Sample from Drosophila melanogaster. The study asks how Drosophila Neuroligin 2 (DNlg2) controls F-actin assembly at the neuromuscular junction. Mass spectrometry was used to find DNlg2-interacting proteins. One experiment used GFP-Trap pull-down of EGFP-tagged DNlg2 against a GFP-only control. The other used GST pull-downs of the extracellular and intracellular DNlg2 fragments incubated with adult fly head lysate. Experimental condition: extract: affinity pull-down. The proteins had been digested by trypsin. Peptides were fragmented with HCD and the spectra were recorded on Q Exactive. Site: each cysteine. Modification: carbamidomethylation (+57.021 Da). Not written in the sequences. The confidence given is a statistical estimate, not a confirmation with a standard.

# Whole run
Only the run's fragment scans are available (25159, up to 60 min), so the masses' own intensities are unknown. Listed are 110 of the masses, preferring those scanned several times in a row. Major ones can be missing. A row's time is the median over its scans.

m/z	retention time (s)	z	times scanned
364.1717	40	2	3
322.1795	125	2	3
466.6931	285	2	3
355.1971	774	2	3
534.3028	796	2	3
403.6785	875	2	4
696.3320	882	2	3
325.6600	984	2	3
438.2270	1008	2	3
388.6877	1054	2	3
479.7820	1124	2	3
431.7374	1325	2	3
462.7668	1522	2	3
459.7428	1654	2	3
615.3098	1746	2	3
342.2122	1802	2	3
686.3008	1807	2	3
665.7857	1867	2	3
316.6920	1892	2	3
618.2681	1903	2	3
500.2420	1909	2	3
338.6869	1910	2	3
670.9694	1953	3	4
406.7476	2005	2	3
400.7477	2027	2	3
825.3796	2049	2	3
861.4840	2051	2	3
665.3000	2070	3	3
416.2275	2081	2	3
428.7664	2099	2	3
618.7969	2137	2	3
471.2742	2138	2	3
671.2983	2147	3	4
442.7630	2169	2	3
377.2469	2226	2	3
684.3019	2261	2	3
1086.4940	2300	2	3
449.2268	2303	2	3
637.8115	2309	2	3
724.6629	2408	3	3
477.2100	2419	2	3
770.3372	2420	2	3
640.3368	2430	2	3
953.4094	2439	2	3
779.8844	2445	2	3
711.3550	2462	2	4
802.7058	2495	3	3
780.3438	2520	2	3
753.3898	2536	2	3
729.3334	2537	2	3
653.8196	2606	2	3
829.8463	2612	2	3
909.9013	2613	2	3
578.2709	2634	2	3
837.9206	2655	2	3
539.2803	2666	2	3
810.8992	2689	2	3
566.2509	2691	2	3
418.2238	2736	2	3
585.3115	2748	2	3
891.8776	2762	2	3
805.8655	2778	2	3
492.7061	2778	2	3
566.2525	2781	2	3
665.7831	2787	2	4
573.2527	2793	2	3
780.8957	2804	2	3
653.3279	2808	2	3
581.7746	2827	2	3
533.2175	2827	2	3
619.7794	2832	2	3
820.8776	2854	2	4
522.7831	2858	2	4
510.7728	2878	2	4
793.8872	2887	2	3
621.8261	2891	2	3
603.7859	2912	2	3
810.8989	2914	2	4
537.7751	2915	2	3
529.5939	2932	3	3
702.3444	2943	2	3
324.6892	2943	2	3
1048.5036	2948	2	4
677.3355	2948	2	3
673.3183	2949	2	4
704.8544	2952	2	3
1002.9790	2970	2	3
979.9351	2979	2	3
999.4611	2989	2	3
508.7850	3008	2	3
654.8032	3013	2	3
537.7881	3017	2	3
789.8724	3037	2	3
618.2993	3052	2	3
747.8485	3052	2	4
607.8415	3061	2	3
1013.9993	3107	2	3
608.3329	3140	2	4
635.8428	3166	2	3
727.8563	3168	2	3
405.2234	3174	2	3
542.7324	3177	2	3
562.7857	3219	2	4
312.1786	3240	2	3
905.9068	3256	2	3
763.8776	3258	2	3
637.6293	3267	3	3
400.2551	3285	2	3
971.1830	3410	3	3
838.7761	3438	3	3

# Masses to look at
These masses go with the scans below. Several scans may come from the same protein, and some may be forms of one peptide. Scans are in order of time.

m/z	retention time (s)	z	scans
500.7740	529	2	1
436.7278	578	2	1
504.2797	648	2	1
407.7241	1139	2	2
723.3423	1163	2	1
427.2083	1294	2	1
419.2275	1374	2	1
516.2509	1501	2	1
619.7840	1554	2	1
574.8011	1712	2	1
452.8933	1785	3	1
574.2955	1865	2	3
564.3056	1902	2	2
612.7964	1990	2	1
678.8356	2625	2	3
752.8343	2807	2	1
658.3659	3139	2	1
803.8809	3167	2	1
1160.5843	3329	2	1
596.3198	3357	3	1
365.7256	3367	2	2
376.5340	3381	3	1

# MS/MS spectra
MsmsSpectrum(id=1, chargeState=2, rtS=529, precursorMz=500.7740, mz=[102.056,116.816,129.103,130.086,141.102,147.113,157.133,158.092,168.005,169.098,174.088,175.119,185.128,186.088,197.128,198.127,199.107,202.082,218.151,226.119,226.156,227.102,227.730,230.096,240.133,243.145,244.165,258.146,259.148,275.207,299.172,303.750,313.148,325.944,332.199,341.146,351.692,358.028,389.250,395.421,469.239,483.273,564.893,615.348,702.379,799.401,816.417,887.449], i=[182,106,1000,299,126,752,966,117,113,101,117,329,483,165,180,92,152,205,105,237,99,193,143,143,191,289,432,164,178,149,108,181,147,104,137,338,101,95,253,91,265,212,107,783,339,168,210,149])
Match: LANSPENKK
Probability correct: 99%
Protein: Reduction of Rh1, isoform A (roh, Q0E8X7)
Fragment annotation:
Imm-E 102.056
y1-H2O 129.103
y1-NH3 130.086
y1 147.113
a2 157.133
int(AN-CO) 158.092
int(NS-CO) 174.088
b2 185.128
int(AN) 186.088
int(PE-CO) 199.107
int(NS) 202.082
int(PE) 227.102
int(NK) 243.145
y2 275.207
b3 299.172
int(PEN) 341.146
y6²⁺ 351.692
y3 389.250
int(PENK) 469.239
y5 615.348
y6 702.379
y7-NH3 799.401
y7 816.417
y8 887.449

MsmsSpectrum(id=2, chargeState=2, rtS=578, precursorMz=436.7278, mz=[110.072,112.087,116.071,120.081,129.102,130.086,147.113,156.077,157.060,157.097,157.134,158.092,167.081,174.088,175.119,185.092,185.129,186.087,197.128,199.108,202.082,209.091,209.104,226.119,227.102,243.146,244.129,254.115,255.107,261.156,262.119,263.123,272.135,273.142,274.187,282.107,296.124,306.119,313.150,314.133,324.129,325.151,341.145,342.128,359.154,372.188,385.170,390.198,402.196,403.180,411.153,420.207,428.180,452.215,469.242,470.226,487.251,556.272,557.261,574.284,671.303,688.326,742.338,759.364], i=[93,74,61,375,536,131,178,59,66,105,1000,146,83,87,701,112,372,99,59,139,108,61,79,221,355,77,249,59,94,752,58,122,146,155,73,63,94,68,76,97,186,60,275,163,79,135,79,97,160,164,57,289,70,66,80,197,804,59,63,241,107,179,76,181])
Relative to scan 1, the neutral mass is about 128.09 Da lighter. Recurring here: that scan's b2 and y1. Moved by the same mass: that scan's y3 to 261.156 (y2 here), y5 to 487.251 (y4 here), y6 to 574.284 (y5 here), y7 to 688.326 (y6 here), y8 to 759.364 (y7 here).
Match: LANSPENK
Probability correct: 99%
Protein: Reduction of Rh1, isoform A (roh, Q0E8X7)
Fragment annotation:
y1-H2O 129.102
y1-NH3 130.086
y1 147.113
int(SP-CO) 157.097
a2 157.134
int(AN-CO) 158.092
int(SP-H2O) 167.081
int(NS-CO) 174.088
int(SP) 185.092
b2 185.129
int(AN) 186.087
int(PE-CO) 199.108
int(NS) 202.082
int(PE-H2O) 209.091
int(PE) 227.102
y2-H2O 243.146
y4²⁺ 244.129
y2 261.156
int(SPE-H2O) 296.124
int(SPE) 314.133
int(PEN) 341.145
y3-H2O 372.188
y3 390.198
int(NSPE) 428.180
y4-H2O 469.242
y4-NH3 470.226
y4 487.251
y5-H2O 556.272
y5-NH3 557.261
y5 574.284
y6-NH3 671.303
y6 688.326
y7-NH3 742.338
y7 759.364

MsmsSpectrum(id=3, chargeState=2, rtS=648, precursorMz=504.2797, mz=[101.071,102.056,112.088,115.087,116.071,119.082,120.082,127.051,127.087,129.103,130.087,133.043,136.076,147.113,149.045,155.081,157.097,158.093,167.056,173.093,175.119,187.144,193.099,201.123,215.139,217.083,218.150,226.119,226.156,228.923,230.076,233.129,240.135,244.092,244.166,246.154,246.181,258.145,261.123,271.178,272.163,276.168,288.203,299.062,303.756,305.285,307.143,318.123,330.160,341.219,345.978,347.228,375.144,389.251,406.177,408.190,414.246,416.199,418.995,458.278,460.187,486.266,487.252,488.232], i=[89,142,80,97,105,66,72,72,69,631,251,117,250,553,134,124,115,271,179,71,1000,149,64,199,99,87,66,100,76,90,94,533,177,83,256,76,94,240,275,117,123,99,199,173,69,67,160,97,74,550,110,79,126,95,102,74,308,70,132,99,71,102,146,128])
Match: unknown

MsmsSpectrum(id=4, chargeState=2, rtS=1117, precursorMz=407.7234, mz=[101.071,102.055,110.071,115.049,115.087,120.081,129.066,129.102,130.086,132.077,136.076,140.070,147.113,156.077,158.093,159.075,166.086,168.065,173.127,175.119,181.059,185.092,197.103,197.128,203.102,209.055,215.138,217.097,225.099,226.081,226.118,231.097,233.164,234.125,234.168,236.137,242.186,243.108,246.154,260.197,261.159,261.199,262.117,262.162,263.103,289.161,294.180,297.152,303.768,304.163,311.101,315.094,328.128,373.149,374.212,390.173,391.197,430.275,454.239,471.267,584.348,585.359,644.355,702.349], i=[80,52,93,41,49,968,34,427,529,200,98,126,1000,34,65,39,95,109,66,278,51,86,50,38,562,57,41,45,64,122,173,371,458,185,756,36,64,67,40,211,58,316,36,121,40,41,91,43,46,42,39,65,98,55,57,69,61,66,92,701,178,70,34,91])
Match: TEIPQAR
Probability correct: 99%
Protein: FI01423p (GstE3, A1ZB68)
Fragment annotation:
Imm-Q 101.071
Imm-E 102.055
y1-NH3 158.093
y1 175.119
a2 203.102
b2 231.097
y4²⁺ 236.137
y2 246.154
int(PQA) 297.152
y3 374.212
y4-NH3 454.239
y4 471.267
y5 584.348

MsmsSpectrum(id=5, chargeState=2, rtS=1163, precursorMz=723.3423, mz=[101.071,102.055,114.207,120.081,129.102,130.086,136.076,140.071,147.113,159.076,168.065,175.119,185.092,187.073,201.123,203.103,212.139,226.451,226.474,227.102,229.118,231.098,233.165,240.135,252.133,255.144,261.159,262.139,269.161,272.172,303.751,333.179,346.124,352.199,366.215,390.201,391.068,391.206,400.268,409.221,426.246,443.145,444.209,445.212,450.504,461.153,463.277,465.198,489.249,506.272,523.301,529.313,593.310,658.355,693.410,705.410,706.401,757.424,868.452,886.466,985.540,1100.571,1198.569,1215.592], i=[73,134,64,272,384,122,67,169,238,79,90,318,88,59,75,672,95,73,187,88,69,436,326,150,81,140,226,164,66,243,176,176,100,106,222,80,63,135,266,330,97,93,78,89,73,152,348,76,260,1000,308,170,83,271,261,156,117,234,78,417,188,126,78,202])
Match: TEDDVEVEEKPR
Probability correct: 99%
Protein: Very-long-chain (3R)-3-hydroxyacyl-CoA dehydratase (Hacd2, Q8SYI0)
Fragment annotation:
Imm-E 102.055
y1 175.119
a2 203.103
b2 231.098
y2-NH3 255.144
y2 272.172
b3 346.124
y3 400.268
b4-H2O 443.145
b4 461.153
y4 529.313
y5 658.355
y6 757.424
y7-H2O 868.452
y7 886.466
y8 985.540
y9 1100.571
y10-NH3 1198.569
y10 1215.592

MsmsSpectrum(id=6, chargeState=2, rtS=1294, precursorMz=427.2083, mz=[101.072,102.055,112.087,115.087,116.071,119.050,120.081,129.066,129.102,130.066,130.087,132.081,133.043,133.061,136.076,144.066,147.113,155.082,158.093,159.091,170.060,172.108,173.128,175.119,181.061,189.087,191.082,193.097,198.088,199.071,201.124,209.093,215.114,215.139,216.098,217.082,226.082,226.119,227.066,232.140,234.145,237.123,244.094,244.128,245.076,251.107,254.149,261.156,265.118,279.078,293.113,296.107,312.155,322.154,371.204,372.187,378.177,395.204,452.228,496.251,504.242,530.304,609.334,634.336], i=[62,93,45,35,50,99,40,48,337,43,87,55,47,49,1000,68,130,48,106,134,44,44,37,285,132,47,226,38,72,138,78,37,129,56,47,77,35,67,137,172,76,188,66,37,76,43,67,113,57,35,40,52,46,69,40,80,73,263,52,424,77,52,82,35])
Match: EDITYGR
Probability correct: 99%
Protein: RAC serine/threonine-protein kinase (Akt, Q8INB9)
Fragment annotation:
a1 102.055
Imm-R-NH3 112.087
Imm-Y 136.076
y1-NH3 158.093
y1 175.119
y2-NH3 215.114
int(IT) 215.139
a2 217.082
b2-H2O 227.066
y2 232.140
int(TY-CO) 237.123
b2 245.076
int(TY) 265.118
y3-NH3 378.177
y3 395.204
y4 496.251
y5 609.334

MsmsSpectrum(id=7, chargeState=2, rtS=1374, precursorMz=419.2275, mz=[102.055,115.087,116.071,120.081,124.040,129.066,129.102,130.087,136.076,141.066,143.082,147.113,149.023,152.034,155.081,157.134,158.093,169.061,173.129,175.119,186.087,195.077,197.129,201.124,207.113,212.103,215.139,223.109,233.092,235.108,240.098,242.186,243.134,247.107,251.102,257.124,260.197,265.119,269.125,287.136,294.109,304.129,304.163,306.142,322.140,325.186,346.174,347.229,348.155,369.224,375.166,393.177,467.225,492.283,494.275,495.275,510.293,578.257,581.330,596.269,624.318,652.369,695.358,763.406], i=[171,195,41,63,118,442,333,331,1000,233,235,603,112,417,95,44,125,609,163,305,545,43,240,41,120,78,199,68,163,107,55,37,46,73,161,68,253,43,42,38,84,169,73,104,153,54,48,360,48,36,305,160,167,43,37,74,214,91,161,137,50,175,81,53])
Match: GQAAYSIK
Probability correct: 99%
Protein: T-complex protein 1 subunit alpha (CCT1, P12613)
Fragment annotation:
int(AA-CO) 115.087
y1-H2O 129.102
y1-NH3 130.087
Imm-Y 136.076
int(AA) 143.082
y1 147.113
a2 158.093
b2-NH3 169.061
int(SI-CO) 173.129
b2 186.087
int(SI) 201.124
int(AY-CO) 207.113
int(YS-CO) 223.109
int(YS-H2O) 233.092
int(AY) 235.108
b3-NH3 240.098
y2-H2O 242.186
int(YS) 251.102
b3 257.124
y2 260.197
int(AYS-H2O) 304.129
int(AYS) 322.140
y3 347.229
int(AAYS) 393.177
y4-H2O 492.283
y4 510.293
b6 578.257
y5 581.330
y6 652.369
y7-NH3 763.406

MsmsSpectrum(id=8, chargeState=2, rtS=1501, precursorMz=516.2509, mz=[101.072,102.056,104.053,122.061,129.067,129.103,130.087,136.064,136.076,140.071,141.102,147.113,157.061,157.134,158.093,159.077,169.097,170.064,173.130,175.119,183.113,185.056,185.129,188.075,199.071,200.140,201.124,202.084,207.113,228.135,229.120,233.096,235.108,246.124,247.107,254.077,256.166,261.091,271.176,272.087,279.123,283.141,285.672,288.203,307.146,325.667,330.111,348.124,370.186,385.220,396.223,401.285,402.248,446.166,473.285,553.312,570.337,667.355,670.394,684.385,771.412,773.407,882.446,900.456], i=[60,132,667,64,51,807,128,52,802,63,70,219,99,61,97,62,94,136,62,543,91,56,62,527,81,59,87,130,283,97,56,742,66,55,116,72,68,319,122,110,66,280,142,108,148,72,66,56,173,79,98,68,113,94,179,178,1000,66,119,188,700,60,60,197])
Match: MESNPANLR
Probability correct: 99%
Protein: MMS19 nucleotide excision repair protein (Mms19, Q95U54)
Fragment annotation:
Imm-E 102.056
Imm-M 104.053
int(PA-CO) 141.102
y1-NH3 158.093
int(PA) 169.097
y1 175.119
int(NL-CO) 200.140
int(SN) 202.084
int(NL) 228.135
a2 233.096
b2 261.091
y2-NH3 271.176
int(NPA) 283.141
y5²⁺ 285.672
y2 288.203
b3-H2O 330.111
b3 348.124
y3-NH3 385.220
int(PANL) 396.223
y3 402.248
y4 473.285
y5-NH3 553.312
y5 570.337
y6-NH3 667.355
y6 684.385
y7 771.412
y8-H2O 882.446
y8 900.456

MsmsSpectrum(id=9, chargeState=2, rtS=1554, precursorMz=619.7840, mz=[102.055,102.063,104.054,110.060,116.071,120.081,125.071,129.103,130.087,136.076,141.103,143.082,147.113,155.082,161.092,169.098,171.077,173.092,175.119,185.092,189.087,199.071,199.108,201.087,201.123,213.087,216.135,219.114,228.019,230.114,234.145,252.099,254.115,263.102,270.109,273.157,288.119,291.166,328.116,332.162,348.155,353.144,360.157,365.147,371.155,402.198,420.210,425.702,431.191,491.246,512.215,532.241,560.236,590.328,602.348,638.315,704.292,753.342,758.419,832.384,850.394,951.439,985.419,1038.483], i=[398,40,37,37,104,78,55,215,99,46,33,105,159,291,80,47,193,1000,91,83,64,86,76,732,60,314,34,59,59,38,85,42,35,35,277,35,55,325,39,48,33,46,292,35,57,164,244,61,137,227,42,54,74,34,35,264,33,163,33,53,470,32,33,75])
Match: AESTPDFAEGSK
Probability correct: 90%
Protein: COP9 signalosome complex subunit 1b (CSN1b, Q9VVU5)
Fragment annotation:
Imm-E 102.055
Imm-F 120.081
y1-H2O 129.103
y1-NH3 130.087
y1 147.113
int(ST-CO) 161.092
int(ST-H2O) 171.077
a2 173.092
int(PD-CO) 185.092
int(ST) 189.087
int(TP) 199.108
b2 201.087
int(PD) 213.087
y2-H2O 216.135
int(FA) 219.114
y2 234.145
int(DF) 263.102
b3-H2O 270.109
y3-H2O 273.157
b3 288.119
y3 291.166
int(FAE) 348.155
int(PDF) 360.157
b4-H2O 371.155
y4-H2O 402.198
y4 420.210
y8²⁺ 425.702
int(PDFA) 431.191
y5 491.246
int(PDFAE) 560.236
y6 638.315
y7 753.342
y8-H2O 832.384
y8 850.394
y9 951.439
y10 1038.483

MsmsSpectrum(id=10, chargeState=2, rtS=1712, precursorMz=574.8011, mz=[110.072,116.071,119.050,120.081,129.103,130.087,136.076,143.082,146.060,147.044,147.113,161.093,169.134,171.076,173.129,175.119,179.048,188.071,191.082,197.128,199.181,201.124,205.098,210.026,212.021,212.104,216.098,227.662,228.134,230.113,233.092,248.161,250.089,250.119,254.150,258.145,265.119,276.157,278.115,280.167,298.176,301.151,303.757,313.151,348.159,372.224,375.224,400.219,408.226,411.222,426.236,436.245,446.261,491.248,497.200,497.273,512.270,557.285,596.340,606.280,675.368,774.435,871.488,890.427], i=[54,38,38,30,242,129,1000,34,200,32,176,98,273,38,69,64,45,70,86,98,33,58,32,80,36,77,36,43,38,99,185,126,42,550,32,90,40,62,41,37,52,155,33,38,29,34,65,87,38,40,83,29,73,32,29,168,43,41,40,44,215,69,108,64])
Match: NYPVTQAVEK
Probability correct: 99%
Protein: RE51958p (CG6045, Q86NS1)
Fragment annotation:
y1-H2O 129.103
y1-NH3 130.087
Imm-Y 136.076
y1 147.113
int(PV-CO) 169.134
int(VT-CO) 173.129
int(PV) 197.128
int(VT) 201.124
int(TQ-H2O) 212.104
int(TQ) 230.113
a2 250.119
y2-H2O 258.145
y2 276.157
b2 278.115
int(PVT-H2O) 280.167
int(PVT) 298.176
int(TQA) 301.151
y3 375.224
int(VTQA) 400.219
int(PVTQ) 426.236
y8²⁺ 436.245
y4 446.261
int(PVTQA) 497.273
int(PVTQAV) 596.340
y6 675.368
y7 774.435
y8 871.488

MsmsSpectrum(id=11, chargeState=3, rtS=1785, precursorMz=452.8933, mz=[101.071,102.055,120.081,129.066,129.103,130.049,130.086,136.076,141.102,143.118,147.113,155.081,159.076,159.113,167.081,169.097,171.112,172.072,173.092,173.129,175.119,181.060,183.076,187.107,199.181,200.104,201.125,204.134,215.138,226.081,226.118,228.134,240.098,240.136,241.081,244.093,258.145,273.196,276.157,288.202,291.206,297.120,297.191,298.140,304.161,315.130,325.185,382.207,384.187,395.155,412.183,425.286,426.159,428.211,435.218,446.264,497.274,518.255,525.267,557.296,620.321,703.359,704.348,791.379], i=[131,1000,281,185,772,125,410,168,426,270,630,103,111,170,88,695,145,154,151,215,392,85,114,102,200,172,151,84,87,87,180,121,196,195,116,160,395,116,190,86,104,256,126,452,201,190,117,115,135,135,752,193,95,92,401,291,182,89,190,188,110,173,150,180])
Match: PAENLEEQGLEK
Probability correct: 99%
Protein: 26S proteasome non-ATPase regulatory subunit 6 (Rpn7, Q9V3G7)
Fragment annotation:
Imm-Q 101.071
Imm-E 102.055
y1-H2O 129.103
y1-NH3 130.086
a2 141.102
y1 147.113
b2 169.097
y2-H2O 258.145
y2 276.157
int(AEN-H2O) 297.120
b3 298.140
int(AEN) 315.130
a4 384.187
b4-NH3 395.155
b4 412.183
int(AENL) 428.211
y4 446.264
a5 497.274
b5 525.267
y5-NH3 557.296
y6 703.359

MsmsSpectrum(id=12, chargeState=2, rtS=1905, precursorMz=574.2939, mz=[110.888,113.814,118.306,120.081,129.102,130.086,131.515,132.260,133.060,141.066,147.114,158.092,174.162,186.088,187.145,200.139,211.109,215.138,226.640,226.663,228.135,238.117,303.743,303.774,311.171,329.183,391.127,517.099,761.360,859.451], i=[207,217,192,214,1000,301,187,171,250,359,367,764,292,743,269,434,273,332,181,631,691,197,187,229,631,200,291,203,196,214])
Match: unknown

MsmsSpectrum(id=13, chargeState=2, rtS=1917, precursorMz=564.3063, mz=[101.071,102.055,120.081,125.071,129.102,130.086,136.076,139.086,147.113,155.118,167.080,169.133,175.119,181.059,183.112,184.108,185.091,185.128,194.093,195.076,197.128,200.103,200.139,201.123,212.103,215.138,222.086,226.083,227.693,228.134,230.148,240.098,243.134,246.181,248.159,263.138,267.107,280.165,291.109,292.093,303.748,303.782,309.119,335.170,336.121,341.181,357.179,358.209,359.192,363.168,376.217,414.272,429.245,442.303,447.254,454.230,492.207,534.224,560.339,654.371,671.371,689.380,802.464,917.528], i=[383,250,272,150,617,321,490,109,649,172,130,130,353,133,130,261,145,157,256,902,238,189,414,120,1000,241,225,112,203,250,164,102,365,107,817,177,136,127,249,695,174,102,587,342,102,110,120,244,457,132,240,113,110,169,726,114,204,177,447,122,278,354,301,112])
Match: NPNLELAQTK
Probability correct: 99%
Protein: 26S proteasome non-ATPase regulatory subunit 6 (Rpn7, Q9V3G7)
Fragment annotation:
Imm-Q 101.071
Imm-E 102.055
y1-H2O 129.102
y1-NH3 130.086
y1 147.113
a2 184.108
int(LA) 185.128
b2-H2O 194.093
b2-NH3 195.076
int(AQ) 200.103
int(NL-CO) 200.139
b2 212.103
int(LE-CO) 215.138
int(NL) 228.134
y2-H2O 230.148
int(LE) 243.134
y2 248.159
b3-NH3 309.119
y3-H2O 358.209
y3-NH3 359.192
y3 376.217
y4-H2O 429.245
y4 447.254
int(PNLE) 454.230
y5 560.339
y6-H2O 671.371
y6 689.380
y7 802.464

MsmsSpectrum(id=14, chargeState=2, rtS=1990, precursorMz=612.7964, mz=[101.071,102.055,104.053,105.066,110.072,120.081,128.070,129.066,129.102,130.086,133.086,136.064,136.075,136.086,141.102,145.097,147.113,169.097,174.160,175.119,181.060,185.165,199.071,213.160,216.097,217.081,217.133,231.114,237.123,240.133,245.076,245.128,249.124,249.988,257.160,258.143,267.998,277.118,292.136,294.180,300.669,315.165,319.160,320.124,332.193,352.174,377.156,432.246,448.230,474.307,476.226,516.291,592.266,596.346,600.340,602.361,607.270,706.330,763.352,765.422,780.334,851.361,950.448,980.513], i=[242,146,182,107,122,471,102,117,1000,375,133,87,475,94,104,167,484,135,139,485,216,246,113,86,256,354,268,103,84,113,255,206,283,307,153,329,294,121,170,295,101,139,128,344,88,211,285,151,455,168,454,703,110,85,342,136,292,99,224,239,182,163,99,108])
Match: DESQYQSVIR
Probability correct: 99%
Protein: IP02589p (CG31873, Q1WW96)
Fragment annotation:
Imm-Q 101.071
Imm-E 102.055
Imm-Y 136.075
y1 175.119
a2 217.081
b2 245.076
y4 474.307
y5 602.361
y6 765.422
y8 980.513

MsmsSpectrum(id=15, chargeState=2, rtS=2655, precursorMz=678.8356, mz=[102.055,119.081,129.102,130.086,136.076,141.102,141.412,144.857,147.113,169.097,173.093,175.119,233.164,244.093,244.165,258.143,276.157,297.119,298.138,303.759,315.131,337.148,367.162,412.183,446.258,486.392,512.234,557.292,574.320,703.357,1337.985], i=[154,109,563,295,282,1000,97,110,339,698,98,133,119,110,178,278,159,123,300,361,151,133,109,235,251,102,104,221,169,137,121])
The same neutral mass as scan 11, in a different charge state, but 15 min later. The peaks in common include scan 11's b2, b3, b4, y1, y2, y4 and y6.
Match: PAENLEEQGLEK
Probability correct: 99%
Protein: 26S proteasome non-ATPase regulatory subunit 6 (Rpn7, Q9V3G7)
Fragment annotation:
Imm-E 102.055
y1-H2O 129.102
y1-NH3 130.086
a2 141.102
y1 147.113
b2 169.097
int(EN) 244.093
y2-H2O 258.143
y2 276.157
int(AEN-H2O) 297.119
b3 298.138
int(AEN) 315.131
b4 412.183
y4 446.258
y5-NH3 557.292
y5 574.320
y6 703.357

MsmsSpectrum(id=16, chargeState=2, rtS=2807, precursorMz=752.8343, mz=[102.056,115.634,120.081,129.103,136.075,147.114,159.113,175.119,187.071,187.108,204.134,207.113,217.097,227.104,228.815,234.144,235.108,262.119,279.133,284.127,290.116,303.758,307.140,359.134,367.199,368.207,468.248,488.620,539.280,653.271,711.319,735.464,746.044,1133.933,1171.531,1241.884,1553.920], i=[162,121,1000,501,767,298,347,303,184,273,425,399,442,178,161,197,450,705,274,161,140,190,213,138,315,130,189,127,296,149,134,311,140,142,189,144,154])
Match: no peptide assigned

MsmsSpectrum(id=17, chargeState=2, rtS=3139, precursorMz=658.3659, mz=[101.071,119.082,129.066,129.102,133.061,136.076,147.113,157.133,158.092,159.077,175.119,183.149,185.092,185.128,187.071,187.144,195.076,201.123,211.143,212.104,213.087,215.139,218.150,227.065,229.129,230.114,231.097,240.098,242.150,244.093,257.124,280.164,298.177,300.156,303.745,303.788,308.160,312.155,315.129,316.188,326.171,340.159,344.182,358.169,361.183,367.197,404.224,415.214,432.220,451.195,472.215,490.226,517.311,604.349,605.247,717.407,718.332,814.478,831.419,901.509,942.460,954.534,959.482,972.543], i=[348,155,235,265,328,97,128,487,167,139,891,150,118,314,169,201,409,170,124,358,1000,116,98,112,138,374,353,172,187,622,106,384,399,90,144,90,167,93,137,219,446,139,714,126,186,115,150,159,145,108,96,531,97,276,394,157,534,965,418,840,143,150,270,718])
Match: [+42.0106]-STLASPLSIAGTR
Probability correct: 99%
Protein: T-complex protein 1 subunit alpha (CCT1, P12613)
Fragment annotation:
y1-NH3 158.092
y1 175.119
b2-H2O 213.087
b2 231.097
int(IAG) 242.150
int(SPL-H2O) 280.164
int(SPL) 298.177
a3 316.188
b3-H2O 326.171
b3 344.182
y4 404.224
b4 415.214
y5 517.311
y6 604.349
y8 814.478
y9 901.509
y10-H2O 954.534
y10 972.543
Apparently also in the isolation window: GATQQILDEADR (2+), giving b2 129.066, b3 230.114, b4 358.169, y3 361.183, y4 490.226, y6 718.332, y7 831.419, y8 959.482

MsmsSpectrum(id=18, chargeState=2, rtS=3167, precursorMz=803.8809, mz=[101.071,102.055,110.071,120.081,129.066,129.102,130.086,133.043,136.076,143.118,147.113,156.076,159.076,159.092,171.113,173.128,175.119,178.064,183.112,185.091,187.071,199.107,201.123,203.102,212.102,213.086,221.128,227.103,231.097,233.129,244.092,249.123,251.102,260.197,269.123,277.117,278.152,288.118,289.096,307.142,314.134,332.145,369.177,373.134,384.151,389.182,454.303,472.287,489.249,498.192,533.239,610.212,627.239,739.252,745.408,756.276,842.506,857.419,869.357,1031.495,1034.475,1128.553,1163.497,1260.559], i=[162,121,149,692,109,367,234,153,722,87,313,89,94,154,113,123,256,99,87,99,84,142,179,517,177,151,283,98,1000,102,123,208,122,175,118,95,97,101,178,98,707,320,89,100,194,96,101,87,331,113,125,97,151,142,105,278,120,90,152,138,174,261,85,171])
Match: TETFPGNDNEEILK
Probability correct: 99%
Protein: MMS19 nucleotide excision repair protein (Mms19, Q95U54)
Fragment annotation:
Imm-E 102.055
Imm-F 120.081
y1-H2O 129.102
y1-NH3 130.086
y1 147.113
a2 203.102
b2-H2O 213.086
b2 231.097
y2 260.197
int(PGN) 269.123
b3-H2O 314.134
b3 332.145
int(NEE) 373.134
int(PGND) 384.151
int(PGNDN) 498.192
int(PGNDNE) 627.239
y6 745.408
y9 1031.495
y10 1128.553

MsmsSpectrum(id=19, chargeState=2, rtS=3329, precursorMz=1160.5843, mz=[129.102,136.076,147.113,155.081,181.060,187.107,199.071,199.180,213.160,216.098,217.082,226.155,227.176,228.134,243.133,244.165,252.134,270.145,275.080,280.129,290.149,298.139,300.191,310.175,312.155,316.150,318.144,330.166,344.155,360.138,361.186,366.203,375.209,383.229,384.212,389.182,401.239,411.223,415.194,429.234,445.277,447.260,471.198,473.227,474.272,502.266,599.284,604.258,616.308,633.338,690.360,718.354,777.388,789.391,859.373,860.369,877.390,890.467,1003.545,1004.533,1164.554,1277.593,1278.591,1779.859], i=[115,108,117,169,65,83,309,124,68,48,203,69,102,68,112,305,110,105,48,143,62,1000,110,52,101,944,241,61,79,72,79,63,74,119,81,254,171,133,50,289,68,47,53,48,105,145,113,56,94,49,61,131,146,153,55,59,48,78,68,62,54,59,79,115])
Match: ESVLIPGYALNCTIASQQMPK
Probability correct: 90%
Protein: T-complex protein 1 subunit alpha (CCT1, P12613)
Fragment annotation:
y1-H2O 129.102
Imm-Y 136.076
y1 147.113
int(PG) 155.081
int(SV) 187.107
b2-H2O 199.071
int(LI-CO) 199.180
int(VL) 213.160
int(SQ) 216.098
b2 217.082
y2-H2O 226.155
int(LI) 227.176
int(LN) 228.134
y2 244.165
int(NC) 275.080
b3-H2O 298.139
int(SVL) 300.191
b3 316.150
int(PGY) 318.144
int(SQQ) 344.155
y3 375.209
int(PGYA) 389.182
a4 401.239
b4-H2O 411.223
int(ASQQ) 415.194
b4 429.234
int(PGYAL) 502.266
int(PGYALN) 616.308
y6 718.354
y7 789.391
y11 1277.593
y11 iso1 1278.591

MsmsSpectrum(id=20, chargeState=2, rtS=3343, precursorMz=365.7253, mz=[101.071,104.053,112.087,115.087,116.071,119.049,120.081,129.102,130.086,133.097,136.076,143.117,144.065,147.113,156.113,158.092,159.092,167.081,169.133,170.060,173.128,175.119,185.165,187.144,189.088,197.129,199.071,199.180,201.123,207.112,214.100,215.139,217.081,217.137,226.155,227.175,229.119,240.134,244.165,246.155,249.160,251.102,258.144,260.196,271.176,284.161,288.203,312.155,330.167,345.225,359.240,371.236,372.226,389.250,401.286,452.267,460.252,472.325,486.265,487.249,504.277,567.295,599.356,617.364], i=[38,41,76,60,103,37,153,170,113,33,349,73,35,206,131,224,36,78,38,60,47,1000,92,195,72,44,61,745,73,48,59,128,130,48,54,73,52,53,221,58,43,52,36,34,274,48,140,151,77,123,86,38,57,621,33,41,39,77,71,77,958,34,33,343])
Match: no confident match

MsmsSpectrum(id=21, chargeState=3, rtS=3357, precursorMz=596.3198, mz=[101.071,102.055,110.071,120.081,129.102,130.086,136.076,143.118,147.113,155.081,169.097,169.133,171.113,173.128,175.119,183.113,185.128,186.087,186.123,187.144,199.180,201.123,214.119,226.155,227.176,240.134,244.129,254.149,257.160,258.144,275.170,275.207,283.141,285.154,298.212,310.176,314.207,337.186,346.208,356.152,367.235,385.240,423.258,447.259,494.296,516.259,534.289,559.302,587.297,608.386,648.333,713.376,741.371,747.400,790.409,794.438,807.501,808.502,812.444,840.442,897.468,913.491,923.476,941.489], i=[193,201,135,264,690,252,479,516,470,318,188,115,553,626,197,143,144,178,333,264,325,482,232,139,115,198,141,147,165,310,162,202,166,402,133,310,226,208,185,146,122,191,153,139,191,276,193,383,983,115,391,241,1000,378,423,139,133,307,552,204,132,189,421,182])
Match: RVEMAPGVTVVNSTAQK
Probability correct: 99%
Protein: Large ribosomal subunit protein uL6 (RpL9, P50882)
Fragment annotation:
Imm-Q 101.071
Imm-E 102.055
b2-NH3²⁺ 120.081
y1-H2O 129.102
y1-NH3 130.086
y1 147.113
int(PGV) 254.149
y2-H2O 257.160
y2-NH3 258.144
y2 275.170
y3 346.208
y4 447.259
b4 516.259
y5 534.289
a5 559.302
b5 587.297
y6 648.333
a7 713.376
b7 741.371
y7 747.400
a8 812.444
b8 840.442
a9 913.491
b9-H2O 923.476
b9 941.489

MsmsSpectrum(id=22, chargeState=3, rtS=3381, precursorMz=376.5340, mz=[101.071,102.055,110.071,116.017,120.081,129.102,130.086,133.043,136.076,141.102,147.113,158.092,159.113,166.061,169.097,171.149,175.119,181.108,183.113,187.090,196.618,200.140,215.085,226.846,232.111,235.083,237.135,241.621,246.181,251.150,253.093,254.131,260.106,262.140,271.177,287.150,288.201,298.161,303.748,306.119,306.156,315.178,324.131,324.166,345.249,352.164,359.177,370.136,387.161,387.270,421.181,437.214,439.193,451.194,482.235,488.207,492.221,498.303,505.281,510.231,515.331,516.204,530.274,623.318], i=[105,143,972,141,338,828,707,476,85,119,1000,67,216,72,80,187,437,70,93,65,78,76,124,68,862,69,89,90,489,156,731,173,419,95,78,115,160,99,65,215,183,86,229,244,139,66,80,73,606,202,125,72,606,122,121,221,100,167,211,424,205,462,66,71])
Match: SVHDALCVVK
Probability correct: 99%
Protein: T-complex protein 1 subunit alpha (CCT1, P12613)
Fragment annotation:
Imm-H 110.071
y1-H2O 129.102
y1-NH3 130.086
Imm-C(cam) 133.043
y1 147.113
a2 159.113
b2-H2O 169.097
y2 246.181
b3-H2O 306.156
int(HDA) 324.131
b3 324.166
y3 345.249
int(CVV) 359.177
b4-H2O 421.181
int(HDAL) 437.214
b4 439.193
b9-H2O²⁺ 482.235
b5-H2O 492.221
y4 505.281
b5 510.231
b6 623.318

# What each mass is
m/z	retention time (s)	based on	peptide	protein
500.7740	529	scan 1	LANSPENKK	roh
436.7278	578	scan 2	LANSPENK	roh
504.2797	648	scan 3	unknown	-
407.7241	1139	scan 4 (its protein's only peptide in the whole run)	TEIPQAR	GstE3 (rests on one peptide)
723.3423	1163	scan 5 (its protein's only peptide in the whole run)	TEDDVEVEEKPR	Hacd2 (rests on one peptide)
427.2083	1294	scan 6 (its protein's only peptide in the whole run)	EDITYGR	Akt (rests on one peptide)
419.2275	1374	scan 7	GQAAYSIK	CCT1
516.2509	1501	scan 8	MESNPANLR	Mms19
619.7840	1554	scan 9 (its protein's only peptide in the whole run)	AESTPDFAEGSK	CSN1b (rests on one peptide)
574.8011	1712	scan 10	NYPVTQAVEK	RE51958p (Q86NS1)
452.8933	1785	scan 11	PAENLEEQGLEK	Rpn7
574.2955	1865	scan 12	unknown	-
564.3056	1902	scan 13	NPNLELAQTK	Rpn7
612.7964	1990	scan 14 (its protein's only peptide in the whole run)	DESQYQSVIR	IP02589p (Q1WW96) (rests on one peptide)
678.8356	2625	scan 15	PAENLEEQGLEK	Rpn7
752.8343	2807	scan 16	unknown	-
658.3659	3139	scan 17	[+42.0106]-STLASPLSIAGTR	CCT1
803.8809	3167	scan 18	TETFPGNDNEEILK	Mms19
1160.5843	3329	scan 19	ESVLIPGYALNCTIASQQMPK	CCT1
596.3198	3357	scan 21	RVEMAPGVTVVNSTAQK	RpL9
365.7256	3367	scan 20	unknown	-
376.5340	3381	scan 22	SVHDALCVVK	CCT1

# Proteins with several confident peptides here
- Scans 1 and 2: 2 peptides of Reduction of Rh1, isoform A (roh, Q0E8X7). These scans cover residues 60-68 of its 82 residues.
- Scans 7, 17, 19 and 22: 4 peptides of T-complex protein 1 subunit alpha (CCT1, P12613). These scans cover residues 2-14, 189-196, 210-230 and 394-403 of its 557 residues.
- Scans 8 and 18: 2 peptides of MMS19 nucleotide excision repair protein (Mms19, Q95U54). These scans cover residues 298-311 and 702-710 of its 959 residues.
- Scans 11, 13 and 15: 2 peptides of 26S proteasome non-ATPase regulatory subunit 6 (Rpn7, Q9V3G7). These scans cover residues 2-23 of its 389 residues.